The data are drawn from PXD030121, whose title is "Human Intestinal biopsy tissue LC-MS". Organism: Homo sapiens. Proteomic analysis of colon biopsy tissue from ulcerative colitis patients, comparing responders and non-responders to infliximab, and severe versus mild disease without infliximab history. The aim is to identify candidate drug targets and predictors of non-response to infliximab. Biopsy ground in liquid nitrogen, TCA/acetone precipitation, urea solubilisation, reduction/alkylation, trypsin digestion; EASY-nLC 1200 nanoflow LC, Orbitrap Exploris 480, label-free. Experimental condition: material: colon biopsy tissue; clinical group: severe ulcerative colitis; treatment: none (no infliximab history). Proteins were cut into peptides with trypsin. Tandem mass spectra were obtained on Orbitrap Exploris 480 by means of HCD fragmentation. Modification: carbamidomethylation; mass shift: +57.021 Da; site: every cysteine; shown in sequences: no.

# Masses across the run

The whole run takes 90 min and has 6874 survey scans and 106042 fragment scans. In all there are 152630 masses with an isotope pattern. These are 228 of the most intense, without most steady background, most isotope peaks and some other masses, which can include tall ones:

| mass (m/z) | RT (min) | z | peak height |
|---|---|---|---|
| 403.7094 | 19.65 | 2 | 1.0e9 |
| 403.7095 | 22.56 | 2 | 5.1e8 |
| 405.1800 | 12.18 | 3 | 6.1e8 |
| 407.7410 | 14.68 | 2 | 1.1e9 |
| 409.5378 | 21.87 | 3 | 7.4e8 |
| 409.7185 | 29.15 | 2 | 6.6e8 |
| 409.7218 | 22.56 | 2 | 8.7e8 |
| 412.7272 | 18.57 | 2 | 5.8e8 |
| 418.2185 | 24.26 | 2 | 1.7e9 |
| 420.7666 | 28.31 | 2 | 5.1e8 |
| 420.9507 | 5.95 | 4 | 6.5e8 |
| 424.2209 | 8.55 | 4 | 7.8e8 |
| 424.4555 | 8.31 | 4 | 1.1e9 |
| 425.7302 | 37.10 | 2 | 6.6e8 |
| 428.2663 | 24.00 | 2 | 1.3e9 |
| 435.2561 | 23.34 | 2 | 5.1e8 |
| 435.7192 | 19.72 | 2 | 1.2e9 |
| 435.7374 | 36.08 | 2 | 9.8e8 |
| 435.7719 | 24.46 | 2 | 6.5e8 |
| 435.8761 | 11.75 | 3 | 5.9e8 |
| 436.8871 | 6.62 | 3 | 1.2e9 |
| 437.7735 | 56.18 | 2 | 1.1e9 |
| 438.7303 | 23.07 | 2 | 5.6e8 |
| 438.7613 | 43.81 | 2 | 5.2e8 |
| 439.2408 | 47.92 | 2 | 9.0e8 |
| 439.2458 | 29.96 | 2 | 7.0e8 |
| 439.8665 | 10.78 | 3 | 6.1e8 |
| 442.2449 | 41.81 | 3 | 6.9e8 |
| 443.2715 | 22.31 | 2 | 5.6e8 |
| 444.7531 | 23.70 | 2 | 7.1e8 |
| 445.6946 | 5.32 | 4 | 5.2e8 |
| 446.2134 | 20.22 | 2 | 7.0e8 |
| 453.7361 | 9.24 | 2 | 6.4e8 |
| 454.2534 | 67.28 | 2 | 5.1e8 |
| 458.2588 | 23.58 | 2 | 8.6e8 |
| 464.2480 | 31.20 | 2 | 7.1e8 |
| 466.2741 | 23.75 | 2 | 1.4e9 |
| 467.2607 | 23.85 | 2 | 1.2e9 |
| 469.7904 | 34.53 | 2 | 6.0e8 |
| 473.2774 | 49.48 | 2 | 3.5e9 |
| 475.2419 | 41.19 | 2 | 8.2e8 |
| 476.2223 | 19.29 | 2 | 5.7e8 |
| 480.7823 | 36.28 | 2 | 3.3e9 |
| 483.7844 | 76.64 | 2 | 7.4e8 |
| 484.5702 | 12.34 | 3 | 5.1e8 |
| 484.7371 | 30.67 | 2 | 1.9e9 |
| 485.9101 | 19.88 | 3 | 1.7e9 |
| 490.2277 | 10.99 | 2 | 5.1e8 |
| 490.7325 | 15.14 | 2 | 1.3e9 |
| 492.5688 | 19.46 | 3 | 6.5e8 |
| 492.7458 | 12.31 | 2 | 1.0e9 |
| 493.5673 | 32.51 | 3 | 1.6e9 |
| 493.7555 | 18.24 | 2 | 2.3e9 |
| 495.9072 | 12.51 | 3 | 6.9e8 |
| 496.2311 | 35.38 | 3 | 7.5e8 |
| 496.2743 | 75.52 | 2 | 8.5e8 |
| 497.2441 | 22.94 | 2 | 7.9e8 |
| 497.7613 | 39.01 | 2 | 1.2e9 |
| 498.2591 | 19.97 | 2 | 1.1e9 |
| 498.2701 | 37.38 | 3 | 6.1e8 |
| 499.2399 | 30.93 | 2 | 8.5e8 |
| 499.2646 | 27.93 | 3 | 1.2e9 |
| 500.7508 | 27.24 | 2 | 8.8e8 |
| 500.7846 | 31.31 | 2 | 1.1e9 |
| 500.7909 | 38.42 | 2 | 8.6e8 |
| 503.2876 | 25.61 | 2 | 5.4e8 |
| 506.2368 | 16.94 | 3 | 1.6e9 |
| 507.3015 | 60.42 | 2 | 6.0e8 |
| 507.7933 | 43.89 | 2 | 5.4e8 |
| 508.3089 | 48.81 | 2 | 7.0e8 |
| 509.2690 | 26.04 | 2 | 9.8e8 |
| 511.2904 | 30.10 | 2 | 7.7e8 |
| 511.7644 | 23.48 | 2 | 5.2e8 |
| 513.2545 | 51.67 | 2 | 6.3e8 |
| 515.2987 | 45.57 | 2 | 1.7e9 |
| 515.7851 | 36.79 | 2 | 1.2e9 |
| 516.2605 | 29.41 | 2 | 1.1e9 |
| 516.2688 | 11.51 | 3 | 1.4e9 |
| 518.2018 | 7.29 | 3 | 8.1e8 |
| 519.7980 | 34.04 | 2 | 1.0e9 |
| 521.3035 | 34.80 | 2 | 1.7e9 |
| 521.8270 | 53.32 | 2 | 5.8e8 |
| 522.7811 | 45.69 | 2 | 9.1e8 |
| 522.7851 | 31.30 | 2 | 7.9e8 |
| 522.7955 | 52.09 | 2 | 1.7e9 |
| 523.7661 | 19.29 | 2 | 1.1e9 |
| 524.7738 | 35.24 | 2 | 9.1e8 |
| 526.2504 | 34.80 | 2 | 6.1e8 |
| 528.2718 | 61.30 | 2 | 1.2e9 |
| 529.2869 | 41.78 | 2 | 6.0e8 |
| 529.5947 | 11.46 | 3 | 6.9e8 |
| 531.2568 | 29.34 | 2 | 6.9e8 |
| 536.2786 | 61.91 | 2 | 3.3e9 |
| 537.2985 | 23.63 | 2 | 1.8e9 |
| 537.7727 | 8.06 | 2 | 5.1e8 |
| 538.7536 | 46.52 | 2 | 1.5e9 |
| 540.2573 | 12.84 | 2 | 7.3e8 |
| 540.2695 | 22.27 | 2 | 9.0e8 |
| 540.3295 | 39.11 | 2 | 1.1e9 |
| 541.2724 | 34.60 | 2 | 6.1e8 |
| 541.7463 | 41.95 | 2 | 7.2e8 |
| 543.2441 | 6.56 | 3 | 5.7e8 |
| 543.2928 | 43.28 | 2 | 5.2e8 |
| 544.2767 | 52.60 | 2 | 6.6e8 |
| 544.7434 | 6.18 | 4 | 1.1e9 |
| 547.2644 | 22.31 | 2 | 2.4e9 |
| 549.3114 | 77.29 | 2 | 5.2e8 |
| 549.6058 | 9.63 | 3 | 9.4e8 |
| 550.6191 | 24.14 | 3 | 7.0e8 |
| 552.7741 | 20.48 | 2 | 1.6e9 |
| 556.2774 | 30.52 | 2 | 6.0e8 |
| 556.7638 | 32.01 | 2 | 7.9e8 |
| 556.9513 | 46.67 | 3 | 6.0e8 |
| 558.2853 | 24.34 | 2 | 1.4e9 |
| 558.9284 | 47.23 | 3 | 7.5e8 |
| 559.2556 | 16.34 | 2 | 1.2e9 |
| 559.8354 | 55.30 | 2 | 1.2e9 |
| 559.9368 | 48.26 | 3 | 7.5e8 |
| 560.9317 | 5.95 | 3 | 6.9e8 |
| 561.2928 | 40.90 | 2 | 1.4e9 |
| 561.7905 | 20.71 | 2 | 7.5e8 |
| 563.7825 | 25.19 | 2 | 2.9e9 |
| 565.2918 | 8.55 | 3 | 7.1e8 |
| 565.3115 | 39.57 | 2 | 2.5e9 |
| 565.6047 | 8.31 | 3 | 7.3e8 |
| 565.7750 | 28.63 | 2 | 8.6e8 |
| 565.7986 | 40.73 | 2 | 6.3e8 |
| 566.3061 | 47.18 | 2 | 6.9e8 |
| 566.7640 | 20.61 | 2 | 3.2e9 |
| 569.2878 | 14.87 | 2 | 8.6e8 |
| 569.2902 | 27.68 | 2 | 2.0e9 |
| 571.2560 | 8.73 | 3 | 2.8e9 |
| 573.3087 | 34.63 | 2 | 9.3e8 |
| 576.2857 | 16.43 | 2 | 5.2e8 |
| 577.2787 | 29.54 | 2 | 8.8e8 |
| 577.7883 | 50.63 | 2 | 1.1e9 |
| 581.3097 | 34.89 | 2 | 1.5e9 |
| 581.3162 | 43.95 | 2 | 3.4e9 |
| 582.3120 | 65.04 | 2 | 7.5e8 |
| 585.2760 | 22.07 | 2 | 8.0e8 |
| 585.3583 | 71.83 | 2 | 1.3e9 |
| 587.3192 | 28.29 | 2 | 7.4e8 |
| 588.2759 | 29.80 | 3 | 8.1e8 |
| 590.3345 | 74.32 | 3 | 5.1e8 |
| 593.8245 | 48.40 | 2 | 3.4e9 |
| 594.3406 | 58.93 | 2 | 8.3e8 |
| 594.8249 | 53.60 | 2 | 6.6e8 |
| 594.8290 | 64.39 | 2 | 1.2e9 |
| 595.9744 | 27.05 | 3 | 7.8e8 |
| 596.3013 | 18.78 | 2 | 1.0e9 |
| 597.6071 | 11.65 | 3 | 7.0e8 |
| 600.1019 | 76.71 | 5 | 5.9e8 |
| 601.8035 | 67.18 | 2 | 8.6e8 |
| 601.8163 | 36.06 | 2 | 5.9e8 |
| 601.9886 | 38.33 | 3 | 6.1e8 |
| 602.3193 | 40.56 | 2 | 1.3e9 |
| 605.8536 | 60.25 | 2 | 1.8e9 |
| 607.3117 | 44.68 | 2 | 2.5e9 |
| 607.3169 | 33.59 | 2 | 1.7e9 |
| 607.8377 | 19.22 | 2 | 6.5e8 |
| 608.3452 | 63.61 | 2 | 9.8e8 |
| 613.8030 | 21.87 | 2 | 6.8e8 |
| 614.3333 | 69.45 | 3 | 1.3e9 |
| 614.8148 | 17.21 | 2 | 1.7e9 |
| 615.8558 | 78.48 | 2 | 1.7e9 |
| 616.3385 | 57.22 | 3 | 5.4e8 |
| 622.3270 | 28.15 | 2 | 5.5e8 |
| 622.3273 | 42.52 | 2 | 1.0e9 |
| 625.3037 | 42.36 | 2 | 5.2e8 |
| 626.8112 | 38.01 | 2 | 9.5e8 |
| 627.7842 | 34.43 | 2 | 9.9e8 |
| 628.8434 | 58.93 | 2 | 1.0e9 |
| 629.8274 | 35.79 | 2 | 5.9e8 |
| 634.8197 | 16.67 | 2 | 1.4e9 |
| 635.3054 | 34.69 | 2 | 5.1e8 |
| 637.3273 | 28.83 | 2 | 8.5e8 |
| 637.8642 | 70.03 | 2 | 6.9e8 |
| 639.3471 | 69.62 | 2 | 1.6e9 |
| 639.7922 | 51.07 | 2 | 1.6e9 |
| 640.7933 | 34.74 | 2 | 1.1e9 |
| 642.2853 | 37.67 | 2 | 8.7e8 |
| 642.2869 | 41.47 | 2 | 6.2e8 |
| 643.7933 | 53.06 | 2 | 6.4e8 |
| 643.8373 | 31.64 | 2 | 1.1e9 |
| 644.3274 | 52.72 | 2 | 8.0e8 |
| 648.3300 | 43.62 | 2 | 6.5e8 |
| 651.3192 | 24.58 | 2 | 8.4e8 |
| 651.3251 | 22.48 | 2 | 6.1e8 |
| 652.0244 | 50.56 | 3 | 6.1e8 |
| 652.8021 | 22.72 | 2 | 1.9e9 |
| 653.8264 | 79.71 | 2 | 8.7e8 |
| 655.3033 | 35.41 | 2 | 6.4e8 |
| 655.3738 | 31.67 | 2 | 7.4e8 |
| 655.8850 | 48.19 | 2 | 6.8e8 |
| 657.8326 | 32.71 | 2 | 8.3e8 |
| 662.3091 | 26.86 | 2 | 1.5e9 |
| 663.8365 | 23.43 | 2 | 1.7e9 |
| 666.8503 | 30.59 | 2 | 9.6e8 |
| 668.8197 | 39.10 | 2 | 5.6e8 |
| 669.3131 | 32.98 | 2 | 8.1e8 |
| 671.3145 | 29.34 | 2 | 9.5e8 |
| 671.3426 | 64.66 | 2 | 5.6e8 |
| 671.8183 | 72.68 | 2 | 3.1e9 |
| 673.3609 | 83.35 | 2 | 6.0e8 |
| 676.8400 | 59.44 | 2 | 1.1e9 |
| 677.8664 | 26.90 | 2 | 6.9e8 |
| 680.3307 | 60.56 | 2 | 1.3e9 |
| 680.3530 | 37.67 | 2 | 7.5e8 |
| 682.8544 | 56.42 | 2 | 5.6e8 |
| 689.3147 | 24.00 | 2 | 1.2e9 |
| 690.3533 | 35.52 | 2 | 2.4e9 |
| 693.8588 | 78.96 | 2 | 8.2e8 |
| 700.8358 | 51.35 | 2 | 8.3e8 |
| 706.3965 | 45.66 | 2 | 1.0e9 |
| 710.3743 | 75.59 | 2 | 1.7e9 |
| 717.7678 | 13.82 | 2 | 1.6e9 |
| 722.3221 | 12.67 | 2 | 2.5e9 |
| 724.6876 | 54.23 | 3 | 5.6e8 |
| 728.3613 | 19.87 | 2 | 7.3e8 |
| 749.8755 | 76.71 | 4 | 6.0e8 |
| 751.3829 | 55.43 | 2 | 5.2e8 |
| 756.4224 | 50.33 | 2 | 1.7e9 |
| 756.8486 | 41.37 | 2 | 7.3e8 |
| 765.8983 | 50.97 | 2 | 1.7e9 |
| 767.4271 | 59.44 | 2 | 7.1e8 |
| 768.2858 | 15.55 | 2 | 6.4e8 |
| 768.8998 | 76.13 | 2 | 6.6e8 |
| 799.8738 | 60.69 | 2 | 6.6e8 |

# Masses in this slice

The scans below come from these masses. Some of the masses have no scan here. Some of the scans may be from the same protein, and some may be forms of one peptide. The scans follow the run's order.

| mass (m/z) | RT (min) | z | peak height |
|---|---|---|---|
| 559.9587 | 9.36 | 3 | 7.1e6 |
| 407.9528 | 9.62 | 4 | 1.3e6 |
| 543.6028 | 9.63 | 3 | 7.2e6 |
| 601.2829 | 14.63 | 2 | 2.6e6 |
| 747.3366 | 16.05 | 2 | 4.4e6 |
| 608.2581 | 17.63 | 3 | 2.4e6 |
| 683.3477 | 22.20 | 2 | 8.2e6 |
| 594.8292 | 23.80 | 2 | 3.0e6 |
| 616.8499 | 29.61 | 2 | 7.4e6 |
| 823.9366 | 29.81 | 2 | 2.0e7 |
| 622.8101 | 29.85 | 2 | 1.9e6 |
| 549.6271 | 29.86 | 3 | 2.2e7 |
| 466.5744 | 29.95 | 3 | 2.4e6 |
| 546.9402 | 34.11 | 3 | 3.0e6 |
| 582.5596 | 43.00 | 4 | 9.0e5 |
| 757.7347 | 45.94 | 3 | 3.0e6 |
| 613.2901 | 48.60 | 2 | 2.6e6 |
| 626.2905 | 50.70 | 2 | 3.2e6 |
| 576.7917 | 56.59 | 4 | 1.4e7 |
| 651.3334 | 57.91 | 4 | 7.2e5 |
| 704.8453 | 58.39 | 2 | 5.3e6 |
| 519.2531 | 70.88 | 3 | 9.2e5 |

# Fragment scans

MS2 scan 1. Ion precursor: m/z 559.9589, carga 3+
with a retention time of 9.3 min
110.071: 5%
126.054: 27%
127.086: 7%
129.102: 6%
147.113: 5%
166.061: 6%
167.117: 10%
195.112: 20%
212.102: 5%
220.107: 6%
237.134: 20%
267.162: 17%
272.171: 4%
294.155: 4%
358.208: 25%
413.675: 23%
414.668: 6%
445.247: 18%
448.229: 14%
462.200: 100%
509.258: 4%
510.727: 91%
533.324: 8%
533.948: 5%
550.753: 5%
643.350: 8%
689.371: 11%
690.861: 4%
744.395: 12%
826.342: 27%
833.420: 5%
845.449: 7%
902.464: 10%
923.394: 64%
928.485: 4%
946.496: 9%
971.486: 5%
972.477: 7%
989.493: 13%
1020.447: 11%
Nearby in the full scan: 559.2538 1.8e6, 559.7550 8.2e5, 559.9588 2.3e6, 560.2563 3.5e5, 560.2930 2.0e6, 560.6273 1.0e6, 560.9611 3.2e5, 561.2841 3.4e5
ID: VHGPGIQSGTTNK[Carbamyl]PNK (90%)
Explained peaks:
- y(1), 147.113
- y(3), 358.208
- y(5), 643.350
- y(6), 744.395
- y(7), 845.449
- y(8), 902.464
- y(9), 989.493
- b(2), 237.134
- b(3), 294.155
- b(5), 448.229
- b(7), 689.371
- b(9), 833.420
- y(1)-H2O, 129.102
- y(9)-H2O, 971.486
- y(9)-NH3, 972.477
- b(11)-H2O(2+), 509.258
- int. GPG, 212.102
- imm(H), 110.071

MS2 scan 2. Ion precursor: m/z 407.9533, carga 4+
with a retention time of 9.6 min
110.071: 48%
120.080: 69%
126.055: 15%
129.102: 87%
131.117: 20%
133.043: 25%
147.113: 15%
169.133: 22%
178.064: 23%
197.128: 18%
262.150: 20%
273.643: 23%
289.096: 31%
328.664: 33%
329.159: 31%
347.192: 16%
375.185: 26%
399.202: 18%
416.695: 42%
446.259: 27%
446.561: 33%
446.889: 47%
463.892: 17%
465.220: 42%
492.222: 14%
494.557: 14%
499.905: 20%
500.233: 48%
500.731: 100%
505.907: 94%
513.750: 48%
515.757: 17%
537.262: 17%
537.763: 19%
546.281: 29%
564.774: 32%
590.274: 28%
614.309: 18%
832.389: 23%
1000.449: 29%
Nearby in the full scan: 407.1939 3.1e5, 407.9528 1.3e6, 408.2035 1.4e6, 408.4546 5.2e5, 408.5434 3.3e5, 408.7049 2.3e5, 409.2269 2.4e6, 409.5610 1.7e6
ID: ICQVKPNDQHFSR (99%)
Explained peaks:
- y(2), 262.150
- y(4), 546.281
- y(4)(2+), 273.643
- y(8), 1000.449
- y(8)(2+), 500.731
- y(9)(2+), 564.774
- y(10)(2+), 614.309
- y(12)(3+), 505.907
- y(5)-H2O(2+), 328.664
- y(5)-NH3(2+), 329.159
- y(8)-NH3(2+), 492.222
- int. CQ, 289.096
- imm(H), 110.071
- imm(F), 120.080
- imm(C(cam)), 133.043

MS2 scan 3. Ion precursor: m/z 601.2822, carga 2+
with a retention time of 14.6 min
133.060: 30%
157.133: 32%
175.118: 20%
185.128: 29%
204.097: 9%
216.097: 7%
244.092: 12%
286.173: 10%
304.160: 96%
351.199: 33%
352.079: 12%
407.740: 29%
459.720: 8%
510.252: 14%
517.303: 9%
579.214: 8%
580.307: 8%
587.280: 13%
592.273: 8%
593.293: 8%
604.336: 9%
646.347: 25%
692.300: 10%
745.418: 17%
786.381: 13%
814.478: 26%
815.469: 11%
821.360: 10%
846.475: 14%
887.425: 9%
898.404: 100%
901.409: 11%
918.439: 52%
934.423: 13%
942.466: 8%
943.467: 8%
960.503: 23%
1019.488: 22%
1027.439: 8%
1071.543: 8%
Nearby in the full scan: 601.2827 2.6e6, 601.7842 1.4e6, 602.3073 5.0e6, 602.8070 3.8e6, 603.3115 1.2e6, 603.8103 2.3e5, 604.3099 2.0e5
ID: [Glu->pyro-Glu]-ERLELCDER (25%)
Explained peaks:
- y(1), 175.118
- y(2), 304.160
- y(4), 579.214
- y(5), 692.300
- y(7), 934.423
- b(7), 898.404
- b(8), 1027.439
- prec-H2O(2+), 592.273

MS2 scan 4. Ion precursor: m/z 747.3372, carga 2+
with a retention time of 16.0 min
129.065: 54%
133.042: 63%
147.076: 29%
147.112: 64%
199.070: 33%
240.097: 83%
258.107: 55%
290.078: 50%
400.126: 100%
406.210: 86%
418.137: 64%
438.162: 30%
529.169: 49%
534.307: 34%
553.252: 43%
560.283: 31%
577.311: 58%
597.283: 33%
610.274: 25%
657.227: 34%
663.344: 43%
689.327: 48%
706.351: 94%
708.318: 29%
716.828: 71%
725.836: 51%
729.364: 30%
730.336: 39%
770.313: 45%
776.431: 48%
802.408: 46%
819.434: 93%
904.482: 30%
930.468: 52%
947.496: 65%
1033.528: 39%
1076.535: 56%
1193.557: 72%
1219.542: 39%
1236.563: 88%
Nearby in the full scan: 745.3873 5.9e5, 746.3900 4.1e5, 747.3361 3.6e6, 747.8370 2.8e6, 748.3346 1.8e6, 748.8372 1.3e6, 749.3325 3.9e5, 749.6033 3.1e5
ID: EQCEQLEK[Carbamyl]CVK (90%)
Explained peaks:
- y(1), 147.112
- y(3), 406.210
- y(4), 577.311
- y(5), 706.351
- y(6), 819.434
- y(7), 947.496
- y(8), 1076.535
- y(9), 1236.563
- b(2), 258.107
- b(3), 418.137
- y(4)-NH3, 560.283
- y(5)-NH3, 689.327
- y(6)-NH3, 802.408
- y(7)-NH3, 930.468
- y(9)-NH3, 1219.542
- y(9)-NH3(2+), 610.274
- b(2)-H2O, 240.097
- b(3)-H2O, 400.126
- b(4)-H2O, 529.169
- b(5)-H2O, 657.227
- b(6)-H2O, 770.313
- int. CE, 290.078
- imm(C(cam)), 133.042

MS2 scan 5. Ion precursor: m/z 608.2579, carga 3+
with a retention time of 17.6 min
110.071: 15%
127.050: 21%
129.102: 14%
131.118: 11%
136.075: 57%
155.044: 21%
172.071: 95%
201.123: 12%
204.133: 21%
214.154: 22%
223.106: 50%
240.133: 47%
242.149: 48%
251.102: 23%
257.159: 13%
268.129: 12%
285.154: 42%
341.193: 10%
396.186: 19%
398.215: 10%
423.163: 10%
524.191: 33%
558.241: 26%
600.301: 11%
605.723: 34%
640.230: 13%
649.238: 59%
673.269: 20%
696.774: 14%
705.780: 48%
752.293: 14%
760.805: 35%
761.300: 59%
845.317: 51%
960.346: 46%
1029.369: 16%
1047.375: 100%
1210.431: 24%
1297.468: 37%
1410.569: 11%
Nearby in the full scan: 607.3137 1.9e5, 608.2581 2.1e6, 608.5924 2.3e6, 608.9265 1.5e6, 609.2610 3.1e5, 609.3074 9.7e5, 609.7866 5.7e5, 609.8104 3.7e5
ID: GNIQLSYSDGDDCGHGK (99%)
Explained peaks:
- y(2), 204.133
- y(3), 341.193
- y(4), 398.215
- y(5), 558.241
- y(6), 673.269
- y(8), 845.317
- y(8)(2+), 423.163
- y(9), 960.346
- y(10), 1047.375
- y(10)(2+), 524.191
- y(11), 1210.431
- y(11)(2+), 605.723
- y(12), 1297.468
- y(12)(2+), 649.238
- y(13)(2+), 705.780
- b(2), 172.071
- b(3), 285.154
- y(1)-H2O, 129.102
- y(10)-H2O, 1029.369
- y(12)-H2O(2+), 640.230
- y(13)-H2O(2+), 696.774
- y(14)-H2O(2+), 760.805
- y(14)-NH3(2+), 761.300
- b(2)-NH3, 155.044
- b(3)-NH3, 268.129
- b(4)-NH3, 396.186
- a(3), 257.159
- int. LS, 201.123
- int. IQ-CO, 214.154
- int. SY-CO, 223.106
- int. IQ, 242.149
- int. SY, 251.102
- imm(H), 110.071
- imm(Y), 136.075

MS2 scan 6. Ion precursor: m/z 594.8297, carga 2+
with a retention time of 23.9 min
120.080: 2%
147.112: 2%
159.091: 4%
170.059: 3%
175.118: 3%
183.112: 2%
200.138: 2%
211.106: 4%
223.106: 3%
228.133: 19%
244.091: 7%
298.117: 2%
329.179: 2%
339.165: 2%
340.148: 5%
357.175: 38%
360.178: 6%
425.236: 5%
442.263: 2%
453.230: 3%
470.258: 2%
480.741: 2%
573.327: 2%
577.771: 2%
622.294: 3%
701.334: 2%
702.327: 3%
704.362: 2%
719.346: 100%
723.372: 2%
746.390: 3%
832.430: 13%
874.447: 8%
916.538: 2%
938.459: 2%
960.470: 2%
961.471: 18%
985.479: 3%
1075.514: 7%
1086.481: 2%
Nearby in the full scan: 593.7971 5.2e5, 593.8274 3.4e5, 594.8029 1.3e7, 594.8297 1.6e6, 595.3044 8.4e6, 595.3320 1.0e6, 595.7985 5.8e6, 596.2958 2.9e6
ID: GAGSGELKVTVK[Carbamyl] (25%); alternatively GAGSGELK[Carbamyl]VTVK (5%)
Explained peaks under the best match:
- y(8), 916.538

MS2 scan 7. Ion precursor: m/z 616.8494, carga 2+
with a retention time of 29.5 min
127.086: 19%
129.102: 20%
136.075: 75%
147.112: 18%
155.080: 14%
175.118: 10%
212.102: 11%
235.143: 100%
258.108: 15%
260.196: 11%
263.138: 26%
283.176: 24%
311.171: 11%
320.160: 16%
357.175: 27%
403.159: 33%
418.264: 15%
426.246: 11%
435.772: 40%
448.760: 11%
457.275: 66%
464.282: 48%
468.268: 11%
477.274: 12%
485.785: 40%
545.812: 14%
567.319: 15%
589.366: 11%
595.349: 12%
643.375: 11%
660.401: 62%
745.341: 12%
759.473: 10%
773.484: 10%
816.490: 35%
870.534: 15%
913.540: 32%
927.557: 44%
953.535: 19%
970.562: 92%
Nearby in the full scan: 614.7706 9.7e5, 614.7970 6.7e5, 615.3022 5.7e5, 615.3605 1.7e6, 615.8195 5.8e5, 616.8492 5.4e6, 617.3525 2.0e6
ID: VYGPGVAK[Carbamyl]TGLK (90%)
Explained peaks:
- y(1), 147.112
- y(2), 260.196
- y(4), 418.264
- y(5), 589.366
- y(6), 660.401
- y(7), 759.473
- y(8), 816.490
- y(9), 913.540
- y(9)(2+), 457.275
- y(10), 970.562
- y(10)(2+), 485.785
- y(11)(2+), 567.319
- b(2), 263.138
- b(3), 320.160
- y(1)-H2O, 129.102
- y(6)-NH3, 643.375
- y(9)-NH3(2+), 448.760
- y(10)-NH3, 953.535
- y(10)-NH3(2+), 477.274
- a(2), 235.143
- int. GP-CO, 127.086
- int. GP, 155.080
- int. GPG, 212.102
- int. GPGV, 311.171
- imm(Y), 136.075

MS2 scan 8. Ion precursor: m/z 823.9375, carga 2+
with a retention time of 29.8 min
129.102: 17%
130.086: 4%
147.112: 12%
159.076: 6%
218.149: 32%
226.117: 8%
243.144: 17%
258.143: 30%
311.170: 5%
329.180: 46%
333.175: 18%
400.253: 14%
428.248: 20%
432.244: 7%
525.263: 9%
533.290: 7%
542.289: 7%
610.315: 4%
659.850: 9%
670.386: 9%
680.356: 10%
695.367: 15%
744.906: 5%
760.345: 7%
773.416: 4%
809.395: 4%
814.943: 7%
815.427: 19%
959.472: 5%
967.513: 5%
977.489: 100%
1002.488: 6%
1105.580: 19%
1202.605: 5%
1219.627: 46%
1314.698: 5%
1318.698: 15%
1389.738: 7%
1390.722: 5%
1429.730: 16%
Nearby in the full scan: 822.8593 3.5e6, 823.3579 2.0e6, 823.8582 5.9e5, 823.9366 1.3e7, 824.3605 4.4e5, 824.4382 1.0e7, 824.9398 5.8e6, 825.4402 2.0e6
ID: TGVAVNKPAEFTVDAK (99%)
Explained peaks:
- y(1), 147.112
- y(2), 218.149
- y(3), 333.175
- y(4), 432.244
- y(5), 533.290
- y(6), 680.356
- y(7), 809.395
- y(9), 977.489
- y(10), 1105.580
- y(11), 1219.627
- y(11)(2+), 610.315
- y(12), 1318.698
- y(12)(2+), 659.850
- y(13), 1389.738
- y(13)(2+), 695.367
- y(14)(2+), 744.906
- y(15)(2+), 773.416
- b(2), 159.076
- b(3), 258.143
- b(4), 329.180
- b(5), 428.248
- b(6), 542.289
- b(7), 670.386
- b(10), 967.513
- b(13), 1314.698
- b(14), 1429.730
- y(1)-H2O, 129.102
- y(1)-NH3, 130.086
- y(9)-H2O, 959.472
- y(11)-NH3, 1202.605
- b(4)-H2O, 311.170
- b(6)-NH3, 525.263
- a(5), 400.253
- prec-NH3(2+), 815.427
- int. NK, 243.144

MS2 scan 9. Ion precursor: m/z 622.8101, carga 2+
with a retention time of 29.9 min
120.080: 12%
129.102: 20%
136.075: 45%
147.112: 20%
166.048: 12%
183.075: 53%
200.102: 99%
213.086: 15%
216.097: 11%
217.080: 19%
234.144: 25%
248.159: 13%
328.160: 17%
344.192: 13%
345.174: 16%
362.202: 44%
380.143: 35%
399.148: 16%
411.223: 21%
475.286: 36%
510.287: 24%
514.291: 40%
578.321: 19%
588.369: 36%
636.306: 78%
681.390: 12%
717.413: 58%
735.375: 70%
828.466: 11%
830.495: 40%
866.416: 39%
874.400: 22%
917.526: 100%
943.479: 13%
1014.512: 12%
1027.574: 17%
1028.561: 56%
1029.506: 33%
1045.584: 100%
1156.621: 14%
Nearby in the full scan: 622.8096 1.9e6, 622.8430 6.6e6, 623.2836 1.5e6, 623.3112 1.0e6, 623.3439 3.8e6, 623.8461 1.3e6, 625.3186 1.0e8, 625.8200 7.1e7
ID: ETADFK[Carbamyl]VYTK (75%)
Explained peaks:
- y(1), 147.112
- y(2), 248.159
- y(3), 411.223
- y(4), 510.287
- y(5), 681.390
- y(6), 828.466
- y(7), 943.479
- y(8), 1014.512
- y(1)-H2O, 129.102
- b(2)-H2O, 213.086
- b(4)-H2O, 399.148
- imm(F), 120.080
- imm(Y), 136.075

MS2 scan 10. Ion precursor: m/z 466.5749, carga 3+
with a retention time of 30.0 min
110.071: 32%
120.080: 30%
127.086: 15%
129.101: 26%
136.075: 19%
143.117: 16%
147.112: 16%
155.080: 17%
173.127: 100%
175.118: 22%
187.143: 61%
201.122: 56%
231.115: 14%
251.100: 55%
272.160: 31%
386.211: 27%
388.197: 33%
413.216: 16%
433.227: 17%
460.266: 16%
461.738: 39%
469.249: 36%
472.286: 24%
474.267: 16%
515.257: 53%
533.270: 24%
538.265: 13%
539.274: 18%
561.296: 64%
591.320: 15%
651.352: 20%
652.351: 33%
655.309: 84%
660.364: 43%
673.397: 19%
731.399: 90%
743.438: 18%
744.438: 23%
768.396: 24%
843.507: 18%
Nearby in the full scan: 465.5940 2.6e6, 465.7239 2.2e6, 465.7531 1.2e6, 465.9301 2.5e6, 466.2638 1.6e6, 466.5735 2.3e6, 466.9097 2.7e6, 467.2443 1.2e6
ID: QFTVGPLGEGGAHK (90%)
Explained peaks:
- y(1), 147.112
- y(5), 469.249
- y(7), 655.309
- y(8), 768.396
- y(9)(2+), 433.227
- y(10)(2+), 461.738
- b(5), 533.270
- y(1)-H2O, 129.101
- b(5)-H2O, 515.257
- imm(H), 110.071
- imm(F), 120.080

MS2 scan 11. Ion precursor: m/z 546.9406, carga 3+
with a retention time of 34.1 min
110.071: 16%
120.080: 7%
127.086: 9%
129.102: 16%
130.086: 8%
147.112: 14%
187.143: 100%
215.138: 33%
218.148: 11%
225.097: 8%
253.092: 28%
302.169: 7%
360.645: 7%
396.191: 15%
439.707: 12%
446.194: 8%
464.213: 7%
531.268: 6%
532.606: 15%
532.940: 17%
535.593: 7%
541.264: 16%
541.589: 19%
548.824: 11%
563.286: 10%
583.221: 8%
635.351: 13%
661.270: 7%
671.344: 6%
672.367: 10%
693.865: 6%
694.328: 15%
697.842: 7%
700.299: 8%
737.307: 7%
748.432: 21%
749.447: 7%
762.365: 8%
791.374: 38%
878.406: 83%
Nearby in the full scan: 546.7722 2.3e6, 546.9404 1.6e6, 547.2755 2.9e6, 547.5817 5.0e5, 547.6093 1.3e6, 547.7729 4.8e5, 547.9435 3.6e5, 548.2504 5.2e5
ID: DHCVAHK[Carbamyl]LFNNLK (90%)
Explained peaks:
- y(1), 147.112
- y(5), 635.351
- y(6), 748.432
- y(11)(2+), 693.865
- b(2), 253.092
- b(5), 583.221
- b(6)(2+), 360.645
- b(7)(2+), 446.194
- y(1)-H2O, 129.102
- y(1)-NH3, 130.086
- a(2), 225.097
- prec-NH3(3+), 541.264
- imm(H), 110.071
- imm(F), 120.080

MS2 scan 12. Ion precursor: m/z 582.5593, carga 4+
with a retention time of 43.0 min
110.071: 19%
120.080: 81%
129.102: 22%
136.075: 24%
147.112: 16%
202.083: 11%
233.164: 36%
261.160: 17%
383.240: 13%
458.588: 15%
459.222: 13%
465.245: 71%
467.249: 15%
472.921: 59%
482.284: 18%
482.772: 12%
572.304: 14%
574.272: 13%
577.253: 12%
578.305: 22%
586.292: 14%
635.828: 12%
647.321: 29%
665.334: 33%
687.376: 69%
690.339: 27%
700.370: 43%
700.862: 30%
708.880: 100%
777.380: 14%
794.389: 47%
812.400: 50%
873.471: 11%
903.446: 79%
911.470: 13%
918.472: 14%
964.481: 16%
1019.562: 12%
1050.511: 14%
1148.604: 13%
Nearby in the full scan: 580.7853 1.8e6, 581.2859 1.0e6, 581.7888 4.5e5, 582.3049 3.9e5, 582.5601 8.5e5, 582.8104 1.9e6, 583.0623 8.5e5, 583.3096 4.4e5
ID: NGHVGISFVPK[Carbamyl]ETGEHLVHVK (40%)
Explained peaks:
- y(1), 147.112
- y(3), 383.240
- y(9), 1019.562
- y(10), 1148.604
- y(12)(2+), 708.880
- y(12)(3+), 472.921
- b(6), 578.305
- b(7), 665.334
- b(8), 812.400
- b(9), 911.470
- y(1)-H2O, 129.102
- y(12)-NH3(2+), 700.370
- b(7)-H2O, 647.321
- b(8)-H2O, 794.389
- b(18)-NH3(2+), 964.481
- int. K[Carbamyl]ETG, 459.222
- imm(H), 110.071
- imm(F), 120.080

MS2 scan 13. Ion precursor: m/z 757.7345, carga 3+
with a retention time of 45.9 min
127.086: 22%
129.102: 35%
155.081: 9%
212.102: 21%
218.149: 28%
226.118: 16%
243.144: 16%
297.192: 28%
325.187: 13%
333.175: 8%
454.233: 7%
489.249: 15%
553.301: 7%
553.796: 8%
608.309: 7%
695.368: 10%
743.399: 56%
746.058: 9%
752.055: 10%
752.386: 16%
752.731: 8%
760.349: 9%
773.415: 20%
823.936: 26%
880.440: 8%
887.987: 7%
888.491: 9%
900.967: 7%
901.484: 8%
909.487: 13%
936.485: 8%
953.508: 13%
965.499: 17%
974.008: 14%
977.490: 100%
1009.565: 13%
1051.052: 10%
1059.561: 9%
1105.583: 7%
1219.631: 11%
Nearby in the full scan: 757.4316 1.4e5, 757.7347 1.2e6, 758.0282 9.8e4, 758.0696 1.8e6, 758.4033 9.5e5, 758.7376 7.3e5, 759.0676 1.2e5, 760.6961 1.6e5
Compared with scan 8, the neutral mass is about 624.32 Da heavier. The peaks in common include that scan's y(2), y(3), y(9), y(10), y(11), y(13)(2+) and y(15)(2+). Shifted by that mass: that scan's b(4) to 953.508 (b(10) here).
ID: GPGLEK[Carbamyl]TGVAVNKPAEFTVDAK (90%)
Explained peaks:
- y(2), 218.149
- y(3), 333.175
- y(8), 880.440
- y(9), 977.490
- y(9)(2+), 489.249
- y(10), 1105.583
- y(10)(2+), 553.301
- y(11), 1219.631
- y(13)(2+), 695.368
- y(15)(2+), 773.415
- y(16)(2+), 823.936
- y(17)(2+), 909.487
- y(18)(2+), 974.008
- b(2), 155.081
- b(3), 212.102
- b(4), 325.187
- b(5), 454.233
- b(10), 953.508
- y(1)-H2O, 129.102
- y(17)-NH3(2+), 900.967
- y(18)-NH3(2+), 965.499
- b(6)-NH3, 608.309
- b(10)-NH3, 936.485
- a(2), 127.086
- a(4), 297.192
- prec-NH3(3+), 752.055
- int. NK, 243.144
- prec-NH3(3+)+i, 752.386

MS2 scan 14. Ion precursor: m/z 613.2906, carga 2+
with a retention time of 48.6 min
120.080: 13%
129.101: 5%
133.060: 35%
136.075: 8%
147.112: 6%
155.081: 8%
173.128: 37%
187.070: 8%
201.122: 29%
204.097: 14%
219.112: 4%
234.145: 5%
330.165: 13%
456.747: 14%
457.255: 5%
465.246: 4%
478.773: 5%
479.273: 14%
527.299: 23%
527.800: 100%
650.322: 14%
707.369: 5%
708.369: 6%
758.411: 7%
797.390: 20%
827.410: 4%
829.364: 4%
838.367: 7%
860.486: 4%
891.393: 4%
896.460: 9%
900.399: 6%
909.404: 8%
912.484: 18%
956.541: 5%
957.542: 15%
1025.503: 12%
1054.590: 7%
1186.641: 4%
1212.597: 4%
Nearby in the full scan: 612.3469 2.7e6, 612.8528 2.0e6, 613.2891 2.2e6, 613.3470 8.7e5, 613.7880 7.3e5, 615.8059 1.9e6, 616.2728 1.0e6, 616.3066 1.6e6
ID: FASFEAQGALAN (85%)
Explained peaks:
- y(1), 133.060
- y(2), 204.097
- b(2), 219.112
- b(8), 838.367
- b(9), 909.404
- y(2)-NH3, 187.070
- b(9)-H2O, 891.393
- imm(F), 120.080

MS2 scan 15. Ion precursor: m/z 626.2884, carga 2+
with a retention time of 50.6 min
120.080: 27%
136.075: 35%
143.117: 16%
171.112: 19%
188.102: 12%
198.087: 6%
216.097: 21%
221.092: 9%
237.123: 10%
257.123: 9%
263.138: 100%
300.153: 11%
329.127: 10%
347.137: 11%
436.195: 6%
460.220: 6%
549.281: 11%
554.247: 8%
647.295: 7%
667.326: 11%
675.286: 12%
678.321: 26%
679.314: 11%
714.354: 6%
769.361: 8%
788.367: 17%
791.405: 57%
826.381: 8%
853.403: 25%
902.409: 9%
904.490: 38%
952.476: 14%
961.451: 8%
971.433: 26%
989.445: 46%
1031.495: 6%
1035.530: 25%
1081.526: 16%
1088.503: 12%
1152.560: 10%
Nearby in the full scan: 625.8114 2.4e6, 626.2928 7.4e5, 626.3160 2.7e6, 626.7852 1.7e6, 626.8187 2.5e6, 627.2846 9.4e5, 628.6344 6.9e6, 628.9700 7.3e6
ID: YGGPYHIGGSPF (99%)
Explained peaks:
- y(2), 263.138
- y(7), 714.354
- y(10), 1031.495
- y(11), 1088.503
- b(2), 221.092
- b(6), 675.286
- b(7), 788.367
- b(9), 902.409
- b(10), 989.445
- b(10)-H2O, 971.433
- a(6), 647.295
- a(10), 961.451
- int. IG-CO, 143.117
- int. IG, 171.112
- imm(F), 120.080
- imm(Y), 136.075

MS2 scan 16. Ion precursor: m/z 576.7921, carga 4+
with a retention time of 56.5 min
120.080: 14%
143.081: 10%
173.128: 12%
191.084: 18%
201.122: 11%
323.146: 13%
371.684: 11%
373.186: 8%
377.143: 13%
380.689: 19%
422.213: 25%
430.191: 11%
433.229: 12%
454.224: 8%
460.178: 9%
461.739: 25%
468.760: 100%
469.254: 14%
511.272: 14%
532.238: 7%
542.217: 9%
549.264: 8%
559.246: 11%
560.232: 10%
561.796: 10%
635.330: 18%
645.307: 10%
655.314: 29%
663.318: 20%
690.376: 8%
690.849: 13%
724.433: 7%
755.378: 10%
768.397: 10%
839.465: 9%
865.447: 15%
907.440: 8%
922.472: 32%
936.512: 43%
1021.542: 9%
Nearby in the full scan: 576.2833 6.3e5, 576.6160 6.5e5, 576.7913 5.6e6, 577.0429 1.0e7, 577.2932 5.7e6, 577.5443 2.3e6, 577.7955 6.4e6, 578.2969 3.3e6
Against scan 10, the neutral mass is about 906.44 Da heavier. Recurring here: that scan's y(5), y(7), y(8), y(9)(2+) and y(10)(2+).
ID: GQHVPGSPFQFTVGPLGEGGAHK (99%)
Explained peaks:
- y(5), 469.254
- y(7), 655.314
- y(8), 768.397
- y(9), 865.447
- y(9)(2+), 433.229
- y(10), 922.472
- y(10)(2+), 461.739
- y(11), 1021.542
- y(11)(2+), 511.272
- y(12)(2+), 561.796
- y(13)(2+), 635.330
- b(3), 323.146
- b(4), 422.213
- b(7), 663.318
- b(8)(2+), 380.689
- b(9), 907.440
- b(9)(2+), 454.224
- y(14)-NH3(2+), 690.849
- b(7)-H2O, 645.307
- b(8)-H2O(2+), 371.684
- int. TV-CO, 173.128
- int. TV, 201.122
- int. PFQ, 373.186
- imm(F), 120.080

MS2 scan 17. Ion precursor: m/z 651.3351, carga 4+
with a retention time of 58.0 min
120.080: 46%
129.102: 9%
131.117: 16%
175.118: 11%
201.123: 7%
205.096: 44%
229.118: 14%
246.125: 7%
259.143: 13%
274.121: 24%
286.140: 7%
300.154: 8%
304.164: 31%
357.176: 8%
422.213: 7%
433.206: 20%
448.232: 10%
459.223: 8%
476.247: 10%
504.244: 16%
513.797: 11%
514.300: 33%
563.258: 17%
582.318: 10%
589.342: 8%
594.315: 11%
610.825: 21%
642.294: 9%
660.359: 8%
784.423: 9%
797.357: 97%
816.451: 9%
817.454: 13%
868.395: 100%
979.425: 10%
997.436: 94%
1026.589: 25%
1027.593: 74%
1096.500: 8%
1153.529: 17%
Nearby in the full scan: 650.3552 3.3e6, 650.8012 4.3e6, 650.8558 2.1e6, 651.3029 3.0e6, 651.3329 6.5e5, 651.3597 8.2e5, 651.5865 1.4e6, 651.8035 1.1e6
ID: no peptide assigned

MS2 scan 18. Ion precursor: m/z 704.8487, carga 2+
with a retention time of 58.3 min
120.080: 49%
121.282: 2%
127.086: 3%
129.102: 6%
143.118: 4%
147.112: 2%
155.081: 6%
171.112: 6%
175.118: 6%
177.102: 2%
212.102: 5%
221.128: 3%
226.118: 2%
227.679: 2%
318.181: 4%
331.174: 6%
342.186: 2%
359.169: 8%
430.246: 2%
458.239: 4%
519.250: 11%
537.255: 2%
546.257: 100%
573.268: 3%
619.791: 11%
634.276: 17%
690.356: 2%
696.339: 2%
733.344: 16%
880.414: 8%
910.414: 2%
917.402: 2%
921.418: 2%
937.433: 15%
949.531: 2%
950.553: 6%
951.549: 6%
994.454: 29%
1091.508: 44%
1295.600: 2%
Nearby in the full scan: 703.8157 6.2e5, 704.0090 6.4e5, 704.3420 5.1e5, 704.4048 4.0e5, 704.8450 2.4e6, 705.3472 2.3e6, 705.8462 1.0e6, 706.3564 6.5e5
ID: LGFPGGFVDTQDR (90%)
Explained peaks:
- y(1), 175.118
- y(4), 519.250
- y(5), 634.276
- y(6), 733.344
- y(7), 880.414
- y(8), 937.433
- y(9), 994.454
- y(10), 1091.508
- y(10)(2+), 546.257
- y(11)(2+), 619.791
- y(12), 1295.600
- b(2), 171.112
- b(3), 318.181
- y(10)-H2O(2+), 537.255
- a(2), 143.118
- int. PG-CO, 127.086
- int. PG, 155.081
- int. PGG, 212.102
- int. GFPG, 359.169
- int. PGGFV, 458.239
- int. PGGFVD, 573.268
- imm(F), 120.080

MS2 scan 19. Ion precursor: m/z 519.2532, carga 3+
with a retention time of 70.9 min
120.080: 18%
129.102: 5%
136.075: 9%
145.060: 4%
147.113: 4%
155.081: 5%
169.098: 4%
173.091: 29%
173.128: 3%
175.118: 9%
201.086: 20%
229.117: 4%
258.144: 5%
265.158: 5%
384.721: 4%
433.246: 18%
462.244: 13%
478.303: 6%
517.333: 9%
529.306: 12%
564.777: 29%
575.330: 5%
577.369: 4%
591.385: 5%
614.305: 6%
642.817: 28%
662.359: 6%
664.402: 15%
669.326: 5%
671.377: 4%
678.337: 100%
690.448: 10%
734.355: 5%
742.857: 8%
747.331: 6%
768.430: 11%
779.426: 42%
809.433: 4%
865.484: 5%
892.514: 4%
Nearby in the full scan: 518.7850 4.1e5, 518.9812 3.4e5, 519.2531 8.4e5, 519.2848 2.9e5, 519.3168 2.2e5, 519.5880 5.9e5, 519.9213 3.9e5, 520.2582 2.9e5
ID: AEAGVPAEFSIWTR + a sodium ion in place of a proton (+21.982 Da) (site open) (90%)
Explained peaks:
- y(1), 175.118
- y(3), 462.244
- y(4), 575.330
- y(5), 662.359
- y(6), 809.433
- y(9)(2+), 564.777
- y(10)(2+), 614.305
- y(11)(2+), 642.817
- y(12)(2+), 678.337
- y(13)(2+), 742.857
- b(2), 201.086
- b(8), 747.331
- y(12)-H2O(2+), 669.326
- a(2), 173.091
- int. PA, 169.098
- imm(F), 120.080

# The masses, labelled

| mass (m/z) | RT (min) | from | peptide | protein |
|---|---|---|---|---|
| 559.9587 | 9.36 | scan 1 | VHGPGIQSGTTNK[Carbamyl]PNK | FLNA |
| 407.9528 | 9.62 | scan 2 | ICQVKPNDQHFSR | IGF2R |
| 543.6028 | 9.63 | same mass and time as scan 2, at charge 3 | ICQVKPNDQHFSR | IGF2R |
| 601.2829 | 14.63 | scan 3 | [Glu->pyro-Glu]-ERLELCDER (only a guess) | UQCRH, if the peptide is right |
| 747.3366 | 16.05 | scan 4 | EQCEQLEK[Carbamyl]CVK | UQCRH (or a close relative) |
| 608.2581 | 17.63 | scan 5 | GNIQLSYSDGDDCGHGK | IGF2R |
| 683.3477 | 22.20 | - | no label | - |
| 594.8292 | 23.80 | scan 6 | GAGSGELKVTVK[Carbamyl] (only a guess) | FLNA (or a close relative), if the peptide is right |
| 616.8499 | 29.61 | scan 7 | VYGPGVAK[Carbamyl]TGLK | FLNA |
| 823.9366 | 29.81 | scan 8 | TGVAVNKPAEFTVDAK | FLNA |
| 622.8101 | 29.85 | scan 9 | ETADFK[Carbamyl]VYTK (uncertain) | FLNA, if the peptide is right |
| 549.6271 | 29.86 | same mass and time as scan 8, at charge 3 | TGVAVNKPAEFTVDAK | FLNA |
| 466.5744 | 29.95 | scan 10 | QFTVGPLGEGGAHK | FLNA (or a close relative) |
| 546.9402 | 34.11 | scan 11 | DHCVAHK[Carbamyl]LFNNLK | UQCRH (or a close relative) |
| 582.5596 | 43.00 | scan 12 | NGHVGISFVPK[Carbamyl]ETGEHLVHVK (only a guess) | FLNA, if the peptide is right |
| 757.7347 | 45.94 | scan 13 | GPGLEK[Carbamyl]TGVAVNKPAEFTVDAK | FLNA |
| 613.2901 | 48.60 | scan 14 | FASFEAQGALAN | HLA-DRA |
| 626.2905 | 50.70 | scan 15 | YGGPYHIGGSPF | FLNA |
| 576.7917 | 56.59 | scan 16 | GQHVPGSPFQFTVGPLGEGGAHK | FLNA (or a close relative) |
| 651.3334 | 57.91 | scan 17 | no label | - |
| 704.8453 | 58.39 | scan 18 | LGFPGGFVDTQDR | NUDT16 |
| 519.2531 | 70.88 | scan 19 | AEAGVPAEFSIWTR with a sodium ion in place of a proton (+21.982 Da) (unlocalised) | FLNA |

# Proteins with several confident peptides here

- Scans 1, 7, 8, 10, 13, 15, 16 and 19: 8 peptides of Filamin-A (FLNA, P21333). These scans cover residues 679-700, 774-785, 1360-1375, 2218-2240, 2251-2264 and 2501-2512 of its 2647 residues. 2 of the peptides could also come from a close relative. Scans 6, 9 and 12 may belong here too.
- Scans 2 and 5: 2 peptides of Cation-independent mannose-6-phosphate receptor (IGF2R, P11717). These scans cover residues 560-576 and 2193-2205 of its 2491 residues.
- Scans 4 and 11: 2 peptides of Cytochrome b-c1 complex subunit 6, mitochondrial (UQCRH, P07919). These scans cover residues 35-45 and 79-91 of its 91 residues. Each could also come from a close relative. Scan 3 may belong here too.